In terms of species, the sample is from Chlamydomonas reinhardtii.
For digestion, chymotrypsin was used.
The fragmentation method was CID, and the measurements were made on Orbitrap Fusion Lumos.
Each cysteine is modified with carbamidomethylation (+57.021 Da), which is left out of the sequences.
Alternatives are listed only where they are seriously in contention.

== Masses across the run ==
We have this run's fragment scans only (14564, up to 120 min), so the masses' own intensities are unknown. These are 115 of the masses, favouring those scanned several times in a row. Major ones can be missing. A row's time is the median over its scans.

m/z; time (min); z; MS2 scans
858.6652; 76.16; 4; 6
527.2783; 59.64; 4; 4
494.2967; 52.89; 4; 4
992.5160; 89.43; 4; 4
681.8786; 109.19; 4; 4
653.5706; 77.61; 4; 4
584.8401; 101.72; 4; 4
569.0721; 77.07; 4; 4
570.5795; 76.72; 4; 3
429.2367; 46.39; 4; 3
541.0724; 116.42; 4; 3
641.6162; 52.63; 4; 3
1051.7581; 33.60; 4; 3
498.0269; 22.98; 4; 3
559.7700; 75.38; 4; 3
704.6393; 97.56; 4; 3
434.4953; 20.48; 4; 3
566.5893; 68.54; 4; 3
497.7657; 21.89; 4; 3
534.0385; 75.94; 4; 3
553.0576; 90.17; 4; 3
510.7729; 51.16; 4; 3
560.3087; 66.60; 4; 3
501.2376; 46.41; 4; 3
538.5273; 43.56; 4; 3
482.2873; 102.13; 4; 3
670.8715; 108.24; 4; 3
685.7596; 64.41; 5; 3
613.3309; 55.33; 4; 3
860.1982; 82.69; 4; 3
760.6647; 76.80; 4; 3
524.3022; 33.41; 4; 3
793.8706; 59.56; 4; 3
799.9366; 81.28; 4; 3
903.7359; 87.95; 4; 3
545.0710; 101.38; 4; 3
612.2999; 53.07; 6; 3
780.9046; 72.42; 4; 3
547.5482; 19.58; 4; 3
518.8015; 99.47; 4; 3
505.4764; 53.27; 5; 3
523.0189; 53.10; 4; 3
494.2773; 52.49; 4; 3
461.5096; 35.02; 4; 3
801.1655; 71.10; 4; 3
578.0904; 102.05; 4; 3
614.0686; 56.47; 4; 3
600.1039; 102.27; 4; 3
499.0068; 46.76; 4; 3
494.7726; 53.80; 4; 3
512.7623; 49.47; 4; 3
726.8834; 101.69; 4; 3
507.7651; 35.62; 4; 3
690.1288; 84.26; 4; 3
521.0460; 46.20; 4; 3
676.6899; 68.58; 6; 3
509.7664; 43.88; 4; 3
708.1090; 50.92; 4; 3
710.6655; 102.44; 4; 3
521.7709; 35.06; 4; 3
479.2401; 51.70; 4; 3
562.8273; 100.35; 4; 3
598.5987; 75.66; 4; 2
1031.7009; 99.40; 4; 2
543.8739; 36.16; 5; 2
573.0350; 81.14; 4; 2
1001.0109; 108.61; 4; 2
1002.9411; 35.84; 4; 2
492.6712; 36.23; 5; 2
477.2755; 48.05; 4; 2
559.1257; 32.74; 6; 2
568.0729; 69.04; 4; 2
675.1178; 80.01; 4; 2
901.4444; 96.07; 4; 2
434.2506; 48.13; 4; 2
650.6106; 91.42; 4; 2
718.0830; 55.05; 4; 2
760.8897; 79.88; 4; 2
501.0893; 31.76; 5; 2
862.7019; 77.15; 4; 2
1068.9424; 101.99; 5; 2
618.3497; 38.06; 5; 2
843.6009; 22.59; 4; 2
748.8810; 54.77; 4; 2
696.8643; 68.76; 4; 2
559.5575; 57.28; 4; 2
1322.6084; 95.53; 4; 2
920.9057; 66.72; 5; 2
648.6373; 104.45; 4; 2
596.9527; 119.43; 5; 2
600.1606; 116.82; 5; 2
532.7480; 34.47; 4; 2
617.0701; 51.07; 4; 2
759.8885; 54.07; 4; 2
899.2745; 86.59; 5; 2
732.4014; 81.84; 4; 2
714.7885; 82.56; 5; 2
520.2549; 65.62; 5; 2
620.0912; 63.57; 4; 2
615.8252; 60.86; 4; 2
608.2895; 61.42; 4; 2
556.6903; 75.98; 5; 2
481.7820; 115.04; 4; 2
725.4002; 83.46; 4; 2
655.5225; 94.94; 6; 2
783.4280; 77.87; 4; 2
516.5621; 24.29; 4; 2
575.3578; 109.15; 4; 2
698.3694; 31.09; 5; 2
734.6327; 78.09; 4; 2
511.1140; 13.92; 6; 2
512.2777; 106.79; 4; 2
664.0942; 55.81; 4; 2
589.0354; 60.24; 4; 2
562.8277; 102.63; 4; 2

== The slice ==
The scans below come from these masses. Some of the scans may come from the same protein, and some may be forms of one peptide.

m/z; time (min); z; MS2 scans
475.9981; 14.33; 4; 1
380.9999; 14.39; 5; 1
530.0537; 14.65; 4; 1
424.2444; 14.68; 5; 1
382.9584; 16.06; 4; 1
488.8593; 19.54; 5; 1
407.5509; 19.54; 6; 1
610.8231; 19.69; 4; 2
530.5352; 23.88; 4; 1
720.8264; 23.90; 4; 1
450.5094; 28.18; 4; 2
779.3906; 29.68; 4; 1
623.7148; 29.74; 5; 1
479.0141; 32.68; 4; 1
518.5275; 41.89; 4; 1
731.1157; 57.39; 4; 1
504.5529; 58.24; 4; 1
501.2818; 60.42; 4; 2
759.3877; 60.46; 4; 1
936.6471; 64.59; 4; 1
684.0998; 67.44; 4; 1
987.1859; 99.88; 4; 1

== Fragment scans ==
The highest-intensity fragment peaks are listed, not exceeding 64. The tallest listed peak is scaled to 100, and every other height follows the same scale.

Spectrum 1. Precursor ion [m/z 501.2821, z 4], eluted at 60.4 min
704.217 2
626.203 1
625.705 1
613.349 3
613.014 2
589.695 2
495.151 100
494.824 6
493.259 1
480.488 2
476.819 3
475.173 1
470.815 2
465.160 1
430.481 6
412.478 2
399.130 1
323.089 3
Proposed peptide: NIKRQGIQELQAKLDTF
How sure: 60%
Runners-up: none
Peak assignments:
m/z 412.478: y14++++
m/z 613.014: b16+++
m/z 613.349: b16+++ isotope

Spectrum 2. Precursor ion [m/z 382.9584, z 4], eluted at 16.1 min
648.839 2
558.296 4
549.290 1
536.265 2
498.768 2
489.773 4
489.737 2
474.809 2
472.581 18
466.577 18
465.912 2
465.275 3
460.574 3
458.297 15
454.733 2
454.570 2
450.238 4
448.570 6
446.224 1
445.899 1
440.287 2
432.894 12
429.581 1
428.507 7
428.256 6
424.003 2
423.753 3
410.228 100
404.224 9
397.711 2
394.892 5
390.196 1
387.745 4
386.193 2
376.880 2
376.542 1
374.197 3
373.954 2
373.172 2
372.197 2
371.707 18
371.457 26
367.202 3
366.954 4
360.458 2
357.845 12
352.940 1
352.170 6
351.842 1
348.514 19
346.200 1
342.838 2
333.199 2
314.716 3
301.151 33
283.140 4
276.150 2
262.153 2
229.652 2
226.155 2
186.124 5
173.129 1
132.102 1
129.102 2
Proposed peptide: GKDIHDKNYPKTL
How sure: 99%
Runners-up: none
Peak assignments:
m/z 132.102: y1+
m/z 458.297: y4+
m/z 229.652: y4++
m/z 558.296: y9++
m/z 410.228: y10+++
m/z 448.570: y11+++
m/z 186.124: b2+
m/z 301.151: b3+
m/z 276.150: b5++
m/z 397.711: b7++
m/z 454.733: b8++
m/z 536.265: b9++
m/z 357.845: b9+++
m/z 390.196: b10+++
m/z 648.839: b11++
m/z 432.894: b11+++
m/z 466.577: b12+++
m/z 440.287: y4-H2O+
m/z 549.290: y9-H2O++
m/z 283.140: b3-H2O+
m/z 446.224: b8-NH3++
m/z 226.155: internal PK

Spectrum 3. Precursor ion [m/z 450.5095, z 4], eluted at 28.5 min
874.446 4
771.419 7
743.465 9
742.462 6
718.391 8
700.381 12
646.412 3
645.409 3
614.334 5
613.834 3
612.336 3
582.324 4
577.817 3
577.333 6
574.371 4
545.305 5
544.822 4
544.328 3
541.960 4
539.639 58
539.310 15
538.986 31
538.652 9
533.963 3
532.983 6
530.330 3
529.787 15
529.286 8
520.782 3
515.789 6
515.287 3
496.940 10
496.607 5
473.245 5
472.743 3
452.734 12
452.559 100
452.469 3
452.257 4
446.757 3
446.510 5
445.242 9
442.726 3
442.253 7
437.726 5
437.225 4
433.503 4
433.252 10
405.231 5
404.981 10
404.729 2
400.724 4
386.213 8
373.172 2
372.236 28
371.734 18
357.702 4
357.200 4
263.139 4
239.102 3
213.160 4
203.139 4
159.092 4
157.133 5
Proposed peptide: ALKERDGSSIPAIKKW
How sure: 90%
Runners-up: none
Peak assignments:
m/z 574.371: y4+
m/z 645.409: y5+
m/z 742.462: y6+
m/z 371.734: y6++
m/z 357.200: b6++
m/z 472.743: b9++
m/z 529.286: b10++
m/z 577.817: b11++
m/z 157.133: a2+
m/z 159.092: immonium W

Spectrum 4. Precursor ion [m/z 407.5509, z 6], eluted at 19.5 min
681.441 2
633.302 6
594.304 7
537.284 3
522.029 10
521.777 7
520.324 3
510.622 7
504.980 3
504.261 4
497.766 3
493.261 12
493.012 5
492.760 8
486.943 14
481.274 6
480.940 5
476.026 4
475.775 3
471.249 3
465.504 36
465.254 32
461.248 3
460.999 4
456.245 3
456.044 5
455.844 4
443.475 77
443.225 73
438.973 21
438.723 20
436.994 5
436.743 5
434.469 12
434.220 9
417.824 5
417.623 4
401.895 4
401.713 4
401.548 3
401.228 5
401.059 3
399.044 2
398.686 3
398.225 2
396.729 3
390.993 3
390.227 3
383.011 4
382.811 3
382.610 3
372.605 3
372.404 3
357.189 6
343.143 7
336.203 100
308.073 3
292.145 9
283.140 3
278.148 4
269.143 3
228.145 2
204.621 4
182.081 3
Proposed peptide: AREPENADKTAKAKGSDLRVHF
How sure: 60%
Runners-up: none
Peak assignments:
m/z 336.203: y5++
m/z 228.145: b2+
m/z 357.189: b3+
m/z 292.145: b5++
m/z 283.140: b5-H2O++

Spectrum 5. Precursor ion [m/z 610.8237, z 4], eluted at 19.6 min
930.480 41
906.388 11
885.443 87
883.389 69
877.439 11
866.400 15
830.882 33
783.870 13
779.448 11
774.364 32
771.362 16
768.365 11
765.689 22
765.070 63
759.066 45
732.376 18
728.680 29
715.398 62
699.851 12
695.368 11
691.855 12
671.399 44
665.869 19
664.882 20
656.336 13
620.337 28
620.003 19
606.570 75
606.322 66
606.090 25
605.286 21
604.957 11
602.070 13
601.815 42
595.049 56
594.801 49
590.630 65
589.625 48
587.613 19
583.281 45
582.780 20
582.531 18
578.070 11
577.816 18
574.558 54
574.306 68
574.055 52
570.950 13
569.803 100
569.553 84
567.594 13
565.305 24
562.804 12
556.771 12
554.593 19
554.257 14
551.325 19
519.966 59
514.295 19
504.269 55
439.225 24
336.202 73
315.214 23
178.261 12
Proposed peptide: AREPENADKTAKAKGSDLRVHF
How sure: 99%
Runners-up: none
Peak assignments:
m/z 671.399: y5+
m/z 336.202: y5++
m/z 930.480: y8+
m/z 565.305: y10++
m/z 664.882: y12++
m/z 715.398: y13++
m/z 779.448: y14++
m/z 519.966: y14+++
m/z 620.003: y17+++
m/z 695.368: y19+++
m/z 583.281: b5+
m/z 768.365: b7+
m/z 883.389: b8+
m/z 556.771: b10++
m/z 656.336: b12++
m/z 691.855: b13++
m/z 504.269: b14+++
m/z 885.443: b17++
m/z 590.630: b17+++
m/z 759.066: b21+++
m/z 606.322: precursor-H2O++++
m/z 606.570: precursor-NH3++++
m/z 620.337: y17+++ isotope

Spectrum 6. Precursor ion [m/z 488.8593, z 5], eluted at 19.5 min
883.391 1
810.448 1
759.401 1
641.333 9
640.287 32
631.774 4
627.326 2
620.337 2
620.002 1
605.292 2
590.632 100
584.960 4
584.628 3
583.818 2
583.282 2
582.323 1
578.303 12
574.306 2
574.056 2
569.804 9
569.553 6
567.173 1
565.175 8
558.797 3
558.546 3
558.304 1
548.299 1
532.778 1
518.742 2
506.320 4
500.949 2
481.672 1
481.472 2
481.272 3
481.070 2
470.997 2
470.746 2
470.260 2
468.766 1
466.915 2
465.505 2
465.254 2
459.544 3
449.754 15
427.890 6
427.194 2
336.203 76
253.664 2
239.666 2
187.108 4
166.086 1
Same neutral mass as scan 5, in a different charge state and at about the same time. The peaks in common include that scan's b5+, b8+, b17+++, y5++ and y17+++.
Proposed peptide: AREPENADKTAKAKGSDLRVHF
How sure: 60%
Runners-up: none
Peak assignments:
m/z 166.086: y1+
m/z 336.203: y5++
m/z 620.002: y17+++
m/z 583.282: b5+
m/z 883.391: b8+
m/z 590.632: b17+++
m/z 506.320: internal LRVH
m/z 620.337: y17+++ isotope

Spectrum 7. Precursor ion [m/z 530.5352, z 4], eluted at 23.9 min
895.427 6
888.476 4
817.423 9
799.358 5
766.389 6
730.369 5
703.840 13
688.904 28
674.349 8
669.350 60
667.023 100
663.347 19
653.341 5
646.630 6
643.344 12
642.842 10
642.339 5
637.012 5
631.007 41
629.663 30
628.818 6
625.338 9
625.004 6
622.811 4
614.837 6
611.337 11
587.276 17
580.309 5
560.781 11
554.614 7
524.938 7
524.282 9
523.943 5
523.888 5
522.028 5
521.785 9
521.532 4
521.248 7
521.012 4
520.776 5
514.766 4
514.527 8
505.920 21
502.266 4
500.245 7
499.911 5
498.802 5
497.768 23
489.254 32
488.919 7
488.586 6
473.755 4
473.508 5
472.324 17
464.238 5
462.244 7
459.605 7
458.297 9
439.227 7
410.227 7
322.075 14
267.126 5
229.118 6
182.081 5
Relative to scan 2, this peptide measures about 590.31 Da heavier. Recurring here: scan 2's y4+ and y10+++. Moved by the same mass, divided by the ion's charge: that scan's b9+++ to 554.614 (b14+++ here), b11+++ to 629.663 (b16+++ here), b12+++ to 663.347 (b17+++ here).
Proposed peptide: IDAKYGKDIHDKNYPKTL
How sure: 90%
Runners-up: none
Peak assignments:
m/z 458.297: y4+
m/z 614.837: y10++
m/z 410.227: y10+++
m/z 631.007: y16+++
m/z 473.508: y16++++
m/z 669.350: y17+++
m/z 502.266: y17++++
m/z 229.118: b2+
m/z 628.818: b11++
m/z 462.244: b12+++
m/z 554.614: b14+++
m/z 629.663: b16+++
m/z 663.347: b17+++
m/z 473.755: y16++++ isotope

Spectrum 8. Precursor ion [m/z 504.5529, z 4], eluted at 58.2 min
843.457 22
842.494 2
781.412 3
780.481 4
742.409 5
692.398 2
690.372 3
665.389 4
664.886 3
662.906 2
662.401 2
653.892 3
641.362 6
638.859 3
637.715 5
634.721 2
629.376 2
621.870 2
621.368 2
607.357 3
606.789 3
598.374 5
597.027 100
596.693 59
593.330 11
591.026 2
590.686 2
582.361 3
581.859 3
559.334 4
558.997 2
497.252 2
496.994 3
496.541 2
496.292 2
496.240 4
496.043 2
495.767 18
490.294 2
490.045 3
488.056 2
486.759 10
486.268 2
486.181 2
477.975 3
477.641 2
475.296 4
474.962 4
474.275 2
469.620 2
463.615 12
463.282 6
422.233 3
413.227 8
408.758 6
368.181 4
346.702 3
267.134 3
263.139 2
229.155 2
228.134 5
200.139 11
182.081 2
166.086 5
Proposed peptide: NILEDGKKKVVVVGLKEF
How sure: 90%
Runners-up: none
Peak assignments:
m/z 166.086: y1+
m/z 593.330: y5+
m/z 692.398: y6+
m/z 346.702: y6++
m/z 477.641: y13+++
m/z 558.997: y15+++
m/z 596.693: y16+++
m/z 228.134: b2+
m/z 662.401: b12++
m/z 474.962: b13+++
m/z 653.892: b12-NH3++
m/z 200.139: a2+
m/z 475.296: b13+++ isotope
m/z 477.975: y13+++ isotope
m/z 559.334: y15+++ isotope
m/z 597.027: y16+++ isotope
m/z 662.906: b12++ isotope

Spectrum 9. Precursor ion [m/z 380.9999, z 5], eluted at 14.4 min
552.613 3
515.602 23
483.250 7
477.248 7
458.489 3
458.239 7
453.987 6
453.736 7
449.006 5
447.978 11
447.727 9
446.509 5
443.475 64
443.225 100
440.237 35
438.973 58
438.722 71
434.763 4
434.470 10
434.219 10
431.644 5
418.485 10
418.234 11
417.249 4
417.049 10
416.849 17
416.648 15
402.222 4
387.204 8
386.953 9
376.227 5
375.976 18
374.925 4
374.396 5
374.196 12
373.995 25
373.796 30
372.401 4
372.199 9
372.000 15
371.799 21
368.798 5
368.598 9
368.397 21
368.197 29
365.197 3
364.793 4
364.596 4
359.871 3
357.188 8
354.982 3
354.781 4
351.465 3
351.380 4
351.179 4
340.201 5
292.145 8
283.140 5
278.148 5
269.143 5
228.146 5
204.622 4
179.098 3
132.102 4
Compared with scan 5, the neutral mass is about 539.30 Da lighter. Shifted by that mass, divided by the ion's charge: scan 5's y14+++ to 340.201 (y10+++ here), y17+++ to 440.237 (y13+++ here), y19+++ to 515.602 (y15+++ here).
Proposed peptide: AREPENADKTAKAKGSDL
How sure: 90%
Runners-up: none
Peak assignments:
m/z 132.102: y1+
m/z 340.201: y10+++
m/z 402.222: y12+++
m/z 440.237: y13+++
m/z 483.250: y14+++
m/z 515.602: y15+++
m/z 228.146: b2+
m/z 357.188: b3+
m/z 179.098: b3++
m/z 292.145: b5++
m/z 283.140: b5-H2O++

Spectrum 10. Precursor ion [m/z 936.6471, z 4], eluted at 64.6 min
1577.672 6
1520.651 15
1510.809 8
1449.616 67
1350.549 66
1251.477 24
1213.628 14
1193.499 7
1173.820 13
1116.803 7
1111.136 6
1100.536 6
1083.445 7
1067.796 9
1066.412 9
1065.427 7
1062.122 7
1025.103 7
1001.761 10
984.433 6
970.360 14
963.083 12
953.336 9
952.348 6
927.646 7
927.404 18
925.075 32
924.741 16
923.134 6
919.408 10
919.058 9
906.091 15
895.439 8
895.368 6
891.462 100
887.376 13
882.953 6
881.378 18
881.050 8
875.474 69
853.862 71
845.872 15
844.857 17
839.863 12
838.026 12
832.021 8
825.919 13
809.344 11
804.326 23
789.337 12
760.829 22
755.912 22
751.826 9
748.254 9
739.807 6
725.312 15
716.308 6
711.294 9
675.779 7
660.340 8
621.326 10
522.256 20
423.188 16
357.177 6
Proposed peptide: LGGDM(+15.99)CDEVAGGTAAVGGTMQEASTCRSSDRGTFEF
How sure: 35%
Runners-up: none
Peak assignments:
m/z 1350.549: b14+
m/z 1520.651: b16+
m/z 1577.672: b17+
m/z 1067.796: b32+++
m/z 1193.499: b35+++

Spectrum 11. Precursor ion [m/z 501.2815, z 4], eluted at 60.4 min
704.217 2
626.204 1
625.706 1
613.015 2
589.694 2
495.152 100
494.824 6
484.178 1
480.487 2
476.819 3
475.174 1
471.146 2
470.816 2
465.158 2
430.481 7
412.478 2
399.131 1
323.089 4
Proposed peptide: NIKRQGIQELQAKLDTF
How sure: 60%
Runners-up: none
Peak assignments:
m/z 412.478: y14++++
m/z 613.015: b16+++

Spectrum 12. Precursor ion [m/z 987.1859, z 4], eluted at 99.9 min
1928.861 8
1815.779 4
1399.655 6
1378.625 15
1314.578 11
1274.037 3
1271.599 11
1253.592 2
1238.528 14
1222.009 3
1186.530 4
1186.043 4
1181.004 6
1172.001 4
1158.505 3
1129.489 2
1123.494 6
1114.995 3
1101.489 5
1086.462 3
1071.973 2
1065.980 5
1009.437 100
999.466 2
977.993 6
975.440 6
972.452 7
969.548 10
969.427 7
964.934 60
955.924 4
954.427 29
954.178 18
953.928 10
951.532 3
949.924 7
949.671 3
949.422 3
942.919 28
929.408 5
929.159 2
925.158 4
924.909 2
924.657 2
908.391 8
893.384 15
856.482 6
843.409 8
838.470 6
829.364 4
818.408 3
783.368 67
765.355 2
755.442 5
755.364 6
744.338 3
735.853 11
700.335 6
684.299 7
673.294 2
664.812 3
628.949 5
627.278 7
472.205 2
Proposed peptide: GLSIDEEVEEGLGAADDDLPPLEEDAAAGEGSRM(+15.99)EEVD
How sure: 90%
Runners-up: none
Peak assignments:
m/z 1009.437: y19++
m/z 1065.980: y20++
m/z 1123.494: y21++
m/z 1181.004: y22++
m/z 1238.528: y23++
m/z 1274.037: y24++
m/z 744.338: b7+
m/z 843.409: b8+
m/z 972.452: b9+
m/z 1101.489: b10+
m/z 1158.505: b11+
m/z 1271.599: b12+
m/z 1399.655: b14+
m/z 1815.779: b18+
m/z 1928.861: b19+
m/z 1172.001: y22-H2O++
m/z 1253.592: b12-H2O+

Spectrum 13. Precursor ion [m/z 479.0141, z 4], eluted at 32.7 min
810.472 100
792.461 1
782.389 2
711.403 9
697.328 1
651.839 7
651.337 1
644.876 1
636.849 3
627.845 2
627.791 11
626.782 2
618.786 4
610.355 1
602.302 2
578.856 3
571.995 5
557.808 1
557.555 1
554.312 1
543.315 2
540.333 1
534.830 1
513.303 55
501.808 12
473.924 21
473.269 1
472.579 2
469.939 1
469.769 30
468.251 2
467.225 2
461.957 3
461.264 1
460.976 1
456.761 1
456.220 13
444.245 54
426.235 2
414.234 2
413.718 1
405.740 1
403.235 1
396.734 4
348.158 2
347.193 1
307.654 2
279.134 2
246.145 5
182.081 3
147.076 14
Proposed peptide: RRGEDAPEPRVVGKISF
How sure: 90%
Runners-up: none
Peak assignments:
m/z 501.808: y9++
m/z 307.654: b5++
m/z 782.389: b7+
m/z 456.220: b8++
m/z 473.924: b13+++
m/z 554.312: b15+++

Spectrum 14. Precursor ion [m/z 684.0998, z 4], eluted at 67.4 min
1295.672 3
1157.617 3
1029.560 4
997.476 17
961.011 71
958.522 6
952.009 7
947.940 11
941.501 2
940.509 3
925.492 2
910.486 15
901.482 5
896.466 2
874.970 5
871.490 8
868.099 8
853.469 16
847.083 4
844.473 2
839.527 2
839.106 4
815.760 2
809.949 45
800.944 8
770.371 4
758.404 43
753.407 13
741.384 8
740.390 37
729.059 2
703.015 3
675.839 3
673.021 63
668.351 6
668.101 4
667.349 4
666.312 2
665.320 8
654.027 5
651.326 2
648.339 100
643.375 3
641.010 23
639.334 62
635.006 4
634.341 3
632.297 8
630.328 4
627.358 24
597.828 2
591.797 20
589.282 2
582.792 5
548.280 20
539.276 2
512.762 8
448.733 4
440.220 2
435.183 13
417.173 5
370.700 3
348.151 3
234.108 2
Proposed peptide: M(+15.99)AAQDQPHERLVFPEEVLPRGNAL
How sure: 90%
Runners-up: none
Peak assignments:
m/z 627.358: y6+
m/z 597.828: y11++
m/z 839.106: y22+++
m/z 770.371: b13++
m/z 589.282: b15+++
m/z 947.940: b16++
m/z 632.297: b16+++
m/z 997.476: b17++
m/z 665.320: b17+++
m/z 703.015: b18+++
m/z 868.099: b23+++
m/z 668.101: precursor-CH4SO++++
m/z 668.351: precursor-CH4SO++++ isotope

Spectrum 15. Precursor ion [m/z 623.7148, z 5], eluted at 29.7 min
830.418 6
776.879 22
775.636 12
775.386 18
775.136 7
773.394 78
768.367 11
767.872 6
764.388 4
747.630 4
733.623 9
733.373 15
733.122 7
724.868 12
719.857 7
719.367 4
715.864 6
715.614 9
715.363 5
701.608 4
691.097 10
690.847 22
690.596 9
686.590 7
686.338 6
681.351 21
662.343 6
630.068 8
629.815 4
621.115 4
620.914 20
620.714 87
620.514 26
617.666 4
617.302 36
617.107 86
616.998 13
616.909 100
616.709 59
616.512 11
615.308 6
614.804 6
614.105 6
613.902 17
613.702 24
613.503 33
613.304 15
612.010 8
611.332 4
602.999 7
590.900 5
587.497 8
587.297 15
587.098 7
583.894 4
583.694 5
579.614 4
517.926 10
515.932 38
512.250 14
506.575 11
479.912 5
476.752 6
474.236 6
Proposed peptide: QGAVGRTTQAKNENNPSGQGRWPVKSAEF
How sure: 60%
Runners-up: none
Peak assignments:
m/z 681.351: y12++
m/z 724.868: y13++
m/z 773.394: y14++
m/z 515.932: y14+++
m/z 830.418: y15++
m/z 715.864: y13-H2O++
m/z 764.388: y14-H2O++
m/z 476.752: b10-H2O++
m/z 719.367: b14-H2O++
m/z 719.857: b14-NH3++
m/z 776.879: b15-NH3++

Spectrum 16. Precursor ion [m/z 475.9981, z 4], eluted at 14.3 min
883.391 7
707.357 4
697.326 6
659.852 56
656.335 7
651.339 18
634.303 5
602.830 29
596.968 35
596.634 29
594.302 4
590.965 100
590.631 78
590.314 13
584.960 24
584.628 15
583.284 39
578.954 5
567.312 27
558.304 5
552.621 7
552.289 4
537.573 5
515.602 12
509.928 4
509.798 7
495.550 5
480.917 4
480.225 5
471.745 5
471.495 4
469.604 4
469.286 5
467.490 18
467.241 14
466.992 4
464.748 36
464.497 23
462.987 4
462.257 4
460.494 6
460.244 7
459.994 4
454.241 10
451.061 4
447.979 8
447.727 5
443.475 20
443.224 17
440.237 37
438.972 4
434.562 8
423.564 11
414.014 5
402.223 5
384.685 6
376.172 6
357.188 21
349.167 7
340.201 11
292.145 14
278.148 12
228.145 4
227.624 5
The same neutral mass as scan 9, in a different charge state and at about the same time. Shared peaks include scan 9's b2+, b3+, b5++, y10+++, y12+++, y13+++ and y15+++.
Proposed peptide: AREPENADKTAKAKGSDL
How sure: 99%
Runners-up: none
Peak assignments:
m/z 590.314: y6+
m/z 509.798: y10++
m/z 340.201: y10+++
m/z 567.312: y11++
m/z 602.830: y12++
m/z 402.223: y12+++
m/z 659.852: y13++
m/z 440.237: y13+++
m/z 515.602: y15+++
m/z 228.145: b2+
m/z 357.188: b3+
m/z 454.241: b4+
m/z 227.624: b4++
m/z 583.284: b5+
m/z 292.145: b5++
m/z 697.326: b6+
m/z 349.167: b6++
m/z 384.685: b7++
m/z 883.391: b8+
m/z 656.335: b12++
m/z 552.289: b16+++
m/z 590.631: b17+++
m/z 558.304: y11-H2O++
m/z 651.339: y13-NH3++
m/z 376.172: b7-NH3++
m/z 471.495: precursor-H2O++++
m/z 471.745: precursor-NH3++++
m/z 552.621: b16+++ isotope
m/z 590.965: b17+++ isotope

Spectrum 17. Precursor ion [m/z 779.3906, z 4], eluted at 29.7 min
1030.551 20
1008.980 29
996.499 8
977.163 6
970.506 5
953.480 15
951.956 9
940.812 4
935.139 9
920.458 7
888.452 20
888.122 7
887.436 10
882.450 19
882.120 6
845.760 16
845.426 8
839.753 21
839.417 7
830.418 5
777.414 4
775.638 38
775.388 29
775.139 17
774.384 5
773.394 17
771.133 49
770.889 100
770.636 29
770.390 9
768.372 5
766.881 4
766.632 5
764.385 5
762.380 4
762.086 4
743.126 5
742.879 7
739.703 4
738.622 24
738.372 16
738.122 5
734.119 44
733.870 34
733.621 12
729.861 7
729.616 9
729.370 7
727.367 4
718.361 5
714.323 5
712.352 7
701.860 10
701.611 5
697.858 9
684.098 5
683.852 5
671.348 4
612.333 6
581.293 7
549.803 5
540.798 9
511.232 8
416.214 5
Proposed peptide: QGAVGRTTQAKNENNPSGQGRWPVKSAEF
How sure: 90%
Runners-up: none
Peak assignments:
m/z 581.293: y5+
m/z 777.414: y7+
m/z 773.394: y14++
m/z 830.418: y15++
m/z 887.436: y16++
m/z 951.956: y17++
m/z 1008.980: y18++
m/z 920.458: y25+++
m/z 953.480: y26+++
m/z 977.163: y27+++
m/z 970.506: b10+
m/z 549.803: b11++
m/z 671.348: b13++
m/z 845.426: b24+++
m/z 888.122: b25+++
m/z 940.812: b27+++
m/z 764.385: y14-H2O++
m/z 882.450: b9-NH3+
m/z 540.798: b11-H2O++
m/z 775.139: precursor-NH3++++
m/z 416.214: internal KSAE
m/z 612.333: internal PVKSAE
m/z 775.388: precursor-NH3++++ isotope
m/z 775.638: precursor-NH3++++ 2nd isotope
m/z 845.760: b24+++ isotope
m/z 888.452: b25+++ isotope

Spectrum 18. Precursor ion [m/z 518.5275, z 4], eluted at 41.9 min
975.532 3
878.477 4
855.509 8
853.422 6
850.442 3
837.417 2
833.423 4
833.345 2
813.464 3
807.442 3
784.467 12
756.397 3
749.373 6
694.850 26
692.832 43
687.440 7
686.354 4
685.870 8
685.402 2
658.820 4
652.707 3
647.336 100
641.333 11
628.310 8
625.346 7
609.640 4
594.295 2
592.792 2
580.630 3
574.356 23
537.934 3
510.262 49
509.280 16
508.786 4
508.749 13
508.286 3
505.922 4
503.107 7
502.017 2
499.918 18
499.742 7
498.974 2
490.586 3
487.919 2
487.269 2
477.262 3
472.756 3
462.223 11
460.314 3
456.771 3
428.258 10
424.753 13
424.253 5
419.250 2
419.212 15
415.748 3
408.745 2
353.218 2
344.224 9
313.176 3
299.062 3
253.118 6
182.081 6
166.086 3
Proposed peptide: DNNRQTRLEGAEINKSLL
How sure: 90%
Runners-up: none
Peak assignments:
m/z 460.314: y4+
m/z 574.356: y5+
m/z 687.440: y6+
m/z 344.224: y6++
m/z 408.745: y7++
m/z 592.792: b10++
m/z 628.310: b11++
m/z 419.212: b11+++
m/z 692.832: b12++
m/z 462.223: b12+++
m/z 749.373: b13++
m/z 499.918: b13+++
m/z 537.934: b14+++
m/z 580.630: b15+++
m/z 609.640: b16+++
m/z 647.336: b17+++

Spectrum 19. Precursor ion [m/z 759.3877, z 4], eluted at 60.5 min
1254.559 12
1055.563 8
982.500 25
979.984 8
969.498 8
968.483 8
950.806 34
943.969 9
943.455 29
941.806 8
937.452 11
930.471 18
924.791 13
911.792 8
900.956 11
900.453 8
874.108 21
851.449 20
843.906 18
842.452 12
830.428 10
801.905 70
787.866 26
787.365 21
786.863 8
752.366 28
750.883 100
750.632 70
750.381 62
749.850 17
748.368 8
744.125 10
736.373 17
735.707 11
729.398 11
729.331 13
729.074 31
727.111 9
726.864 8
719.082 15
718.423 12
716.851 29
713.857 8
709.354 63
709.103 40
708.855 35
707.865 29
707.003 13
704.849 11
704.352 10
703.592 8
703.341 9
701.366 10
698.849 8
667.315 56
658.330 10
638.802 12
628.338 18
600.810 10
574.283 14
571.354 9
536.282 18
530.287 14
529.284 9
Proposed peptide: LATESAEKPTFGTVVAVGEGREDEETKAL
How sure: 90%
Runners-up: none
Peak assignments:
m/z 574.283: y10++
m/z 638.802: y11++
m/z 667.315: y12++
m/z 716.851: y13++
m/z 752.366: y14++
m/z 801.905: y15++
m/z 930.471: y18++
m/z 735.707: y21+++
m/z 874.108: y25+++
m/z 950.806: y27+++
m/z 830.428: b8+
m/z 851.449: b17++
m/z 968.483: b28+++
m/z 658.330: b13-H2O++
m/z 707.865: b14-H2O++
m/z 842.452: b17-H2O++

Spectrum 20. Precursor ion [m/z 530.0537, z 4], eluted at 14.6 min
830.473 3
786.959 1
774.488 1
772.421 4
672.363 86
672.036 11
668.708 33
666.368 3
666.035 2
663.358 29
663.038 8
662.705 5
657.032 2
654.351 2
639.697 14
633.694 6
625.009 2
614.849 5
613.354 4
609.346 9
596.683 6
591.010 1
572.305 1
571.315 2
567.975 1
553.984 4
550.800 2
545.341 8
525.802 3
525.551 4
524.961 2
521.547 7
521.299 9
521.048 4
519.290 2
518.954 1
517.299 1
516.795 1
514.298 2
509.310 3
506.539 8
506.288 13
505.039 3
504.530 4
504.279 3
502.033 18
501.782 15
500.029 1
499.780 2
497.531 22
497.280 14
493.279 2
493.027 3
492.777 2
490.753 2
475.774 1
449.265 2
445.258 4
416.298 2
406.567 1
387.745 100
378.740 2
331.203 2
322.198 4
Proposed peptide: ISEKSAGVKAEKDTKERKL
How sure: 99%
Runners-up: none
Peak assignments:
m/z 416.298: y3+
m/z 545.341: y4+
m/z 774.488: y6+
m/z 387.745: y6++
m/z 445.258: y7++
m/z 509.310: y8++
m/z 609.346: y10++
m/z 406.567: y10+++
m/z 449.265: y11+++
m/z 786.959: y14++
m/z 830.473: y15++
m/z 553.984: y15+++
m/z 596.683: y16+++
m/z 639.697: y17+++
m/z 668.708: y18+++
m/z 501.782: y18++++
m/z 772.421: b8+
m/z 550.800: b11++
m/z 614.849: b12++
m/z 672.363: b13++
m/z 524.961: b15+++
m/z 567.975: b16+++
m/z 662.705: b18+++
m/z 378.740: y6-H2O++
m/z 663.358: b13-H2O++
m/z 525.551: precursor-H2O++++
m/z 525.802: precursor-NH3++++
m/z 502.033: y18++++ isotope
m/z 663.038: b18+++ isotope

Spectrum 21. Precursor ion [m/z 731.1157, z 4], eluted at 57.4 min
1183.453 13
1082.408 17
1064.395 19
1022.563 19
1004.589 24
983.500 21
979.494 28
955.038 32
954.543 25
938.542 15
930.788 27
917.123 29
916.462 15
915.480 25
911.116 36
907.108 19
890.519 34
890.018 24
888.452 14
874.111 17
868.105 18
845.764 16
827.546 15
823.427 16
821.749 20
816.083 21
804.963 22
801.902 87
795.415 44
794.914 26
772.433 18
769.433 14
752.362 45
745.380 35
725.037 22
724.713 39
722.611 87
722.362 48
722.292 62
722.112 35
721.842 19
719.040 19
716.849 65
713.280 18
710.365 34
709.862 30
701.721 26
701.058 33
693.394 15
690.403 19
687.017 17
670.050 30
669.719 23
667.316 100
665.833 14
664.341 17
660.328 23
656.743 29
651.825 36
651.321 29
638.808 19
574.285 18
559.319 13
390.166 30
Relative to scan 19, this peptide measures about 113.09 Da lighter. Recurring here: that scan's y10++, y11++, y12++, y13++, y14++, y15++ and y25+++. Shifted by that mass, divided by the ion's charge: that scan's b17++ to 794.914 (b16++ here), b28+++ to 930.788 (b27+++ here).
Proposed peptide: ATESAEKPTFGTVVAVGEGREDEETKAL
How sure: 90%
Runners-up: none
Peak assignments:
m/z 574.285: y10++
m/z 638.808: y11++
m/z 667.316: y12++
m/z 716.849: y13++
m/z 752.362: y14++
m/z 801.902: y15++
m/z 874.111: y25+++
m/z 917.123: y26+++
m/z 660.328: b13++
m/z 709.862: b14++
m/z 745.380: b15++
m/z 794.914: b16++
m/z 823.427: b17++
m/z 916.462: b19++
m/z 907.108: b26+++
m/z 930.788: b27+++
m/z 651.321: b13-H2O++
m/z 651.825: b13-H2O++ isotope
m/z 710.365: b14++ isotope
m/z 795.415: b16++ isotope

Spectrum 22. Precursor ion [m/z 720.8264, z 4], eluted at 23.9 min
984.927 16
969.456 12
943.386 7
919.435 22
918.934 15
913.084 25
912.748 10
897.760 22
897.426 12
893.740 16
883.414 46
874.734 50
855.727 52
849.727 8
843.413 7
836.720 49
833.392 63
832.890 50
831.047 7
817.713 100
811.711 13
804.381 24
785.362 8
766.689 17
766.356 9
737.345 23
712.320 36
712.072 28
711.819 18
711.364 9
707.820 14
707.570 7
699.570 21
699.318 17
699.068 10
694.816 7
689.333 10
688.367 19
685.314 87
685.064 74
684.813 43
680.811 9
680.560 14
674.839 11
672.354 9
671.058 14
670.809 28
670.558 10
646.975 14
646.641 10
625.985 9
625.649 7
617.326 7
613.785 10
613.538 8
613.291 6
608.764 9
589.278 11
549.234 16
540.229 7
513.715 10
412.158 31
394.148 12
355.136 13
Proposed peptide: SGGGGGGPGSGSGATATGGSDDAAEAERRRQF
How sure: 99%
Runners-up: none
Peak assignments:
m/z 617.326: y10++
m/z 674.839: y11++
m/z 804.381: y14++
m/z 832.890: y15++
m/z 883.414: y16++
m/z 589.278: y16+++
m/z 918.934: y17++
m/z 969.456: y18++
m/z 646.641: y18+++
m/z 689.333: y20+++
m/z 737.345: y22+++
m/z 766.356: y23+++
m/z 785.362: y24+++
m/z 817.713: y25+++
m/z 836.720: y26+++
m/z 855.727: y27+++
m/z 874.734: y28+++
m/z 893.740: y29+++
m/z 670.558: y29++++
m/z 912.748: y30+++
m/z 684.813: y30++++
m/z 699.068: y31++++
m/z 943.386: b14+
m/z 355.136: b6-H2O+
m/z 412.158: b7-H2O+
m/z 646.975: y18+++ isotope
m/z 670.809: y29++++ isotope
m/z 671.058: y29++++ 2nd isotope
m/z 685.064: y30++++ isotope
m/z 685.314: y30++++ 2nd isotope
m/z 699.318: y31++++ isotope
m/z 699.570: y31++++ 2nd isotope
m/z 766.689: y23+++ isotope
m/z 833.392: y15++ isotope
m/z 913.084: y30+++ isotope
m/z 919.435: y17++ isotope

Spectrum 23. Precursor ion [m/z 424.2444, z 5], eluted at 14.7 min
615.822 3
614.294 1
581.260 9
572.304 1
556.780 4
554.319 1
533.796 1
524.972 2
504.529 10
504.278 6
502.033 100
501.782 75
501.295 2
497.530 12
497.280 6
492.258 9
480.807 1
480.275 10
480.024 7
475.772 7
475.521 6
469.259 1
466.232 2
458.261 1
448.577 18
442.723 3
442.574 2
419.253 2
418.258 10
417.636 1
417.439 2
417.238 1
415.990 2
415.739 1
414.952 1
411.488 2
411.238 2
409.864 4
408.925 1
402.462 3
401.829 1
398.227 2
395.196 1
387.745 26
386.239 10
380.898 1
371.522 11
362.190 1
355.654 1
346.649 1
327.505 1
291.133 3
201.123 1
Proposed peptide: ISEKSAGVKAEKDTKERKL
How sure: 55%
Runners-up: none
Peak assignments:
m/z 387.745: y6++
m/z 501.295: y13+++
m/z 524.972: y14+++
m/z 201.123: b2+
m/z 458.261: b4+
m/z 448.577: b13+++

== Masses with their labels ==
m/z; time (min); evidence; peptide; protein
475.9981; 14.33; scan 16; AREPENADKTAKAKGSDL; Uncharacterized protein (A8HS59)
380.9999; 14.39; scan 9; AREPENADKTAKAKGSDL; Uncharacterized protein (A8HS59)
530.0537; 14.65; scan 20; ISEKSAGVKAEKDTKERKL; Uncharacterized protein (A8HS59)
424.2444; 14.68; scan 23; ISEKSAGVKAEKDTKERKL (uncertain); Uncharacterized protein (A8HS59), if the peptide is right
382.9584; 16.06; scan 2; GKDIHDKNYPKTL; ch1
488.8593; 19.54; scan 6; AREPENADKTAKAKGSDLRVHF (uncertain); Uncharacterized protein (A8HS59), if the peptide is right
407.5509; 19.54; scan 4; AREPENADKTAKAKGSDLRVHF (uncertain); Uncharacterized protein (A8HS59), if the peptide is right
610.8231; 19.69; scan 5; AREPENADKTAKAKGSDLRVHF; Uncharacterized protein (A8HS59)
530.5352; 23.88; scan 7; IDAKYGKDIHDKNYPKTL; ch1
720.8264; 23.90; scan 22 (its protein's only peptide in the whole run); SGGGGGGPGSGSGATATGGSDDAAEAERRRQF; Importin N-terminal domain-containing protein (A0A2K3E212) (rests on one peptide)
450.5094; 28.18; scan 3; ALKERDGSSIPAIKKW; ch1
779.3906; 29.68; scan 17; QGAVGRTTQAKNENNPSGQGRWPVKSAEF; Uncharacterized protein (A8HS59)
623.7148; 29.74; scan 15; QGAVGRTTQAKNENNPSGQGRWPVKSAEF (uncertain); Uncharacterized protein (A8HS59), if the peptide is right
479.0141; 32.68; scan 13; RRGEDAPEPRVVGKISF; Kinesin-like protein (A0A2K3DCE9)
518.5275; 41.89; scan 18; DNNRQTRLEGAEINKSLL; Kinesin-like protein (A0A2K3DCE9)
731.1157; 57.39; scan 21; ATESAEKPTFGTVVAVGEGREDEETKAL; 20 kDa chaperonin, chloroplastic (A0A2K3DG79)
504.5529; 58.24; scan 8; NILEDGKKKVVVVGLKEF; Kinesin-like protein (A0A2K3DCE9)
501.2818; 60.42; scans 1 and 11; NIKRQGIQELQAKLDTF (uncertain); Kinesin-like protein (A0A2K3DCE9), if the peptide is right
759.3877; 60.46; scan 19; LATESAEKPTFGTVVAVGEGREDEETKAL; 20 kDa chaperonin, chloroplastic (A0A2K3DG79)
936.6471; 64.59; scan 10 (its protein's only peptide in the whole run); LGGDM(+15.99)CDEVAGGTAAVGGTMQEASTCRSSDRGTFEF (only a guess); Protein kinase domain-containing protein (A0A2K3E2R6), if the peptide is right (rests on one peptide)
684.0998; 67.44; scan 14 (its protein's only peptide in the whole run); M(+15.99)AAQDQPHERLVFPEEVLPRGNAL; psbD (rests on one peptide)
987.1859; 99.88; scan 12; GLSIDEEVEEGLGAADDDLPPLEEDAAAGEGSRM(+15.99)EEVD; Histidine kinase/HSP90-like ATPase domain-containing protein (A8J1U1)

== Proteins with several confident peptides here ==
- Scans 2, 3 and 7: 3 peptides of Histone H1 (ch1, Q39576). These scans cover residues 40-73 of its 232 residues.
- Scans 5, 9, 16, 17 and 20: 4 peptides of Uncharacterized protein (CHLRE_13g568900v5, A8HS59). These scans cover residues 5-26, 64-92 and 152-170 of its 186 residues. Scans 4, 6, 15 and 23 may belong here too.
- Scans 8, 13 and 18: 3 peptides of Kinesin-like protein (CHLRE_09g386700v5, A0A2K3DCE9). These scans cover residues 277-294, 347-363 and 377-394 of its 647 residues. Scans 1 and 11 may belong here too.
- Scans 19 and 21: 2 peptides of 20 kDa chaperonin, chloroplastic (CHLRE_08g358562v5, A0A2K3DG79). These scans cover residues 147-175 of its 216 residues.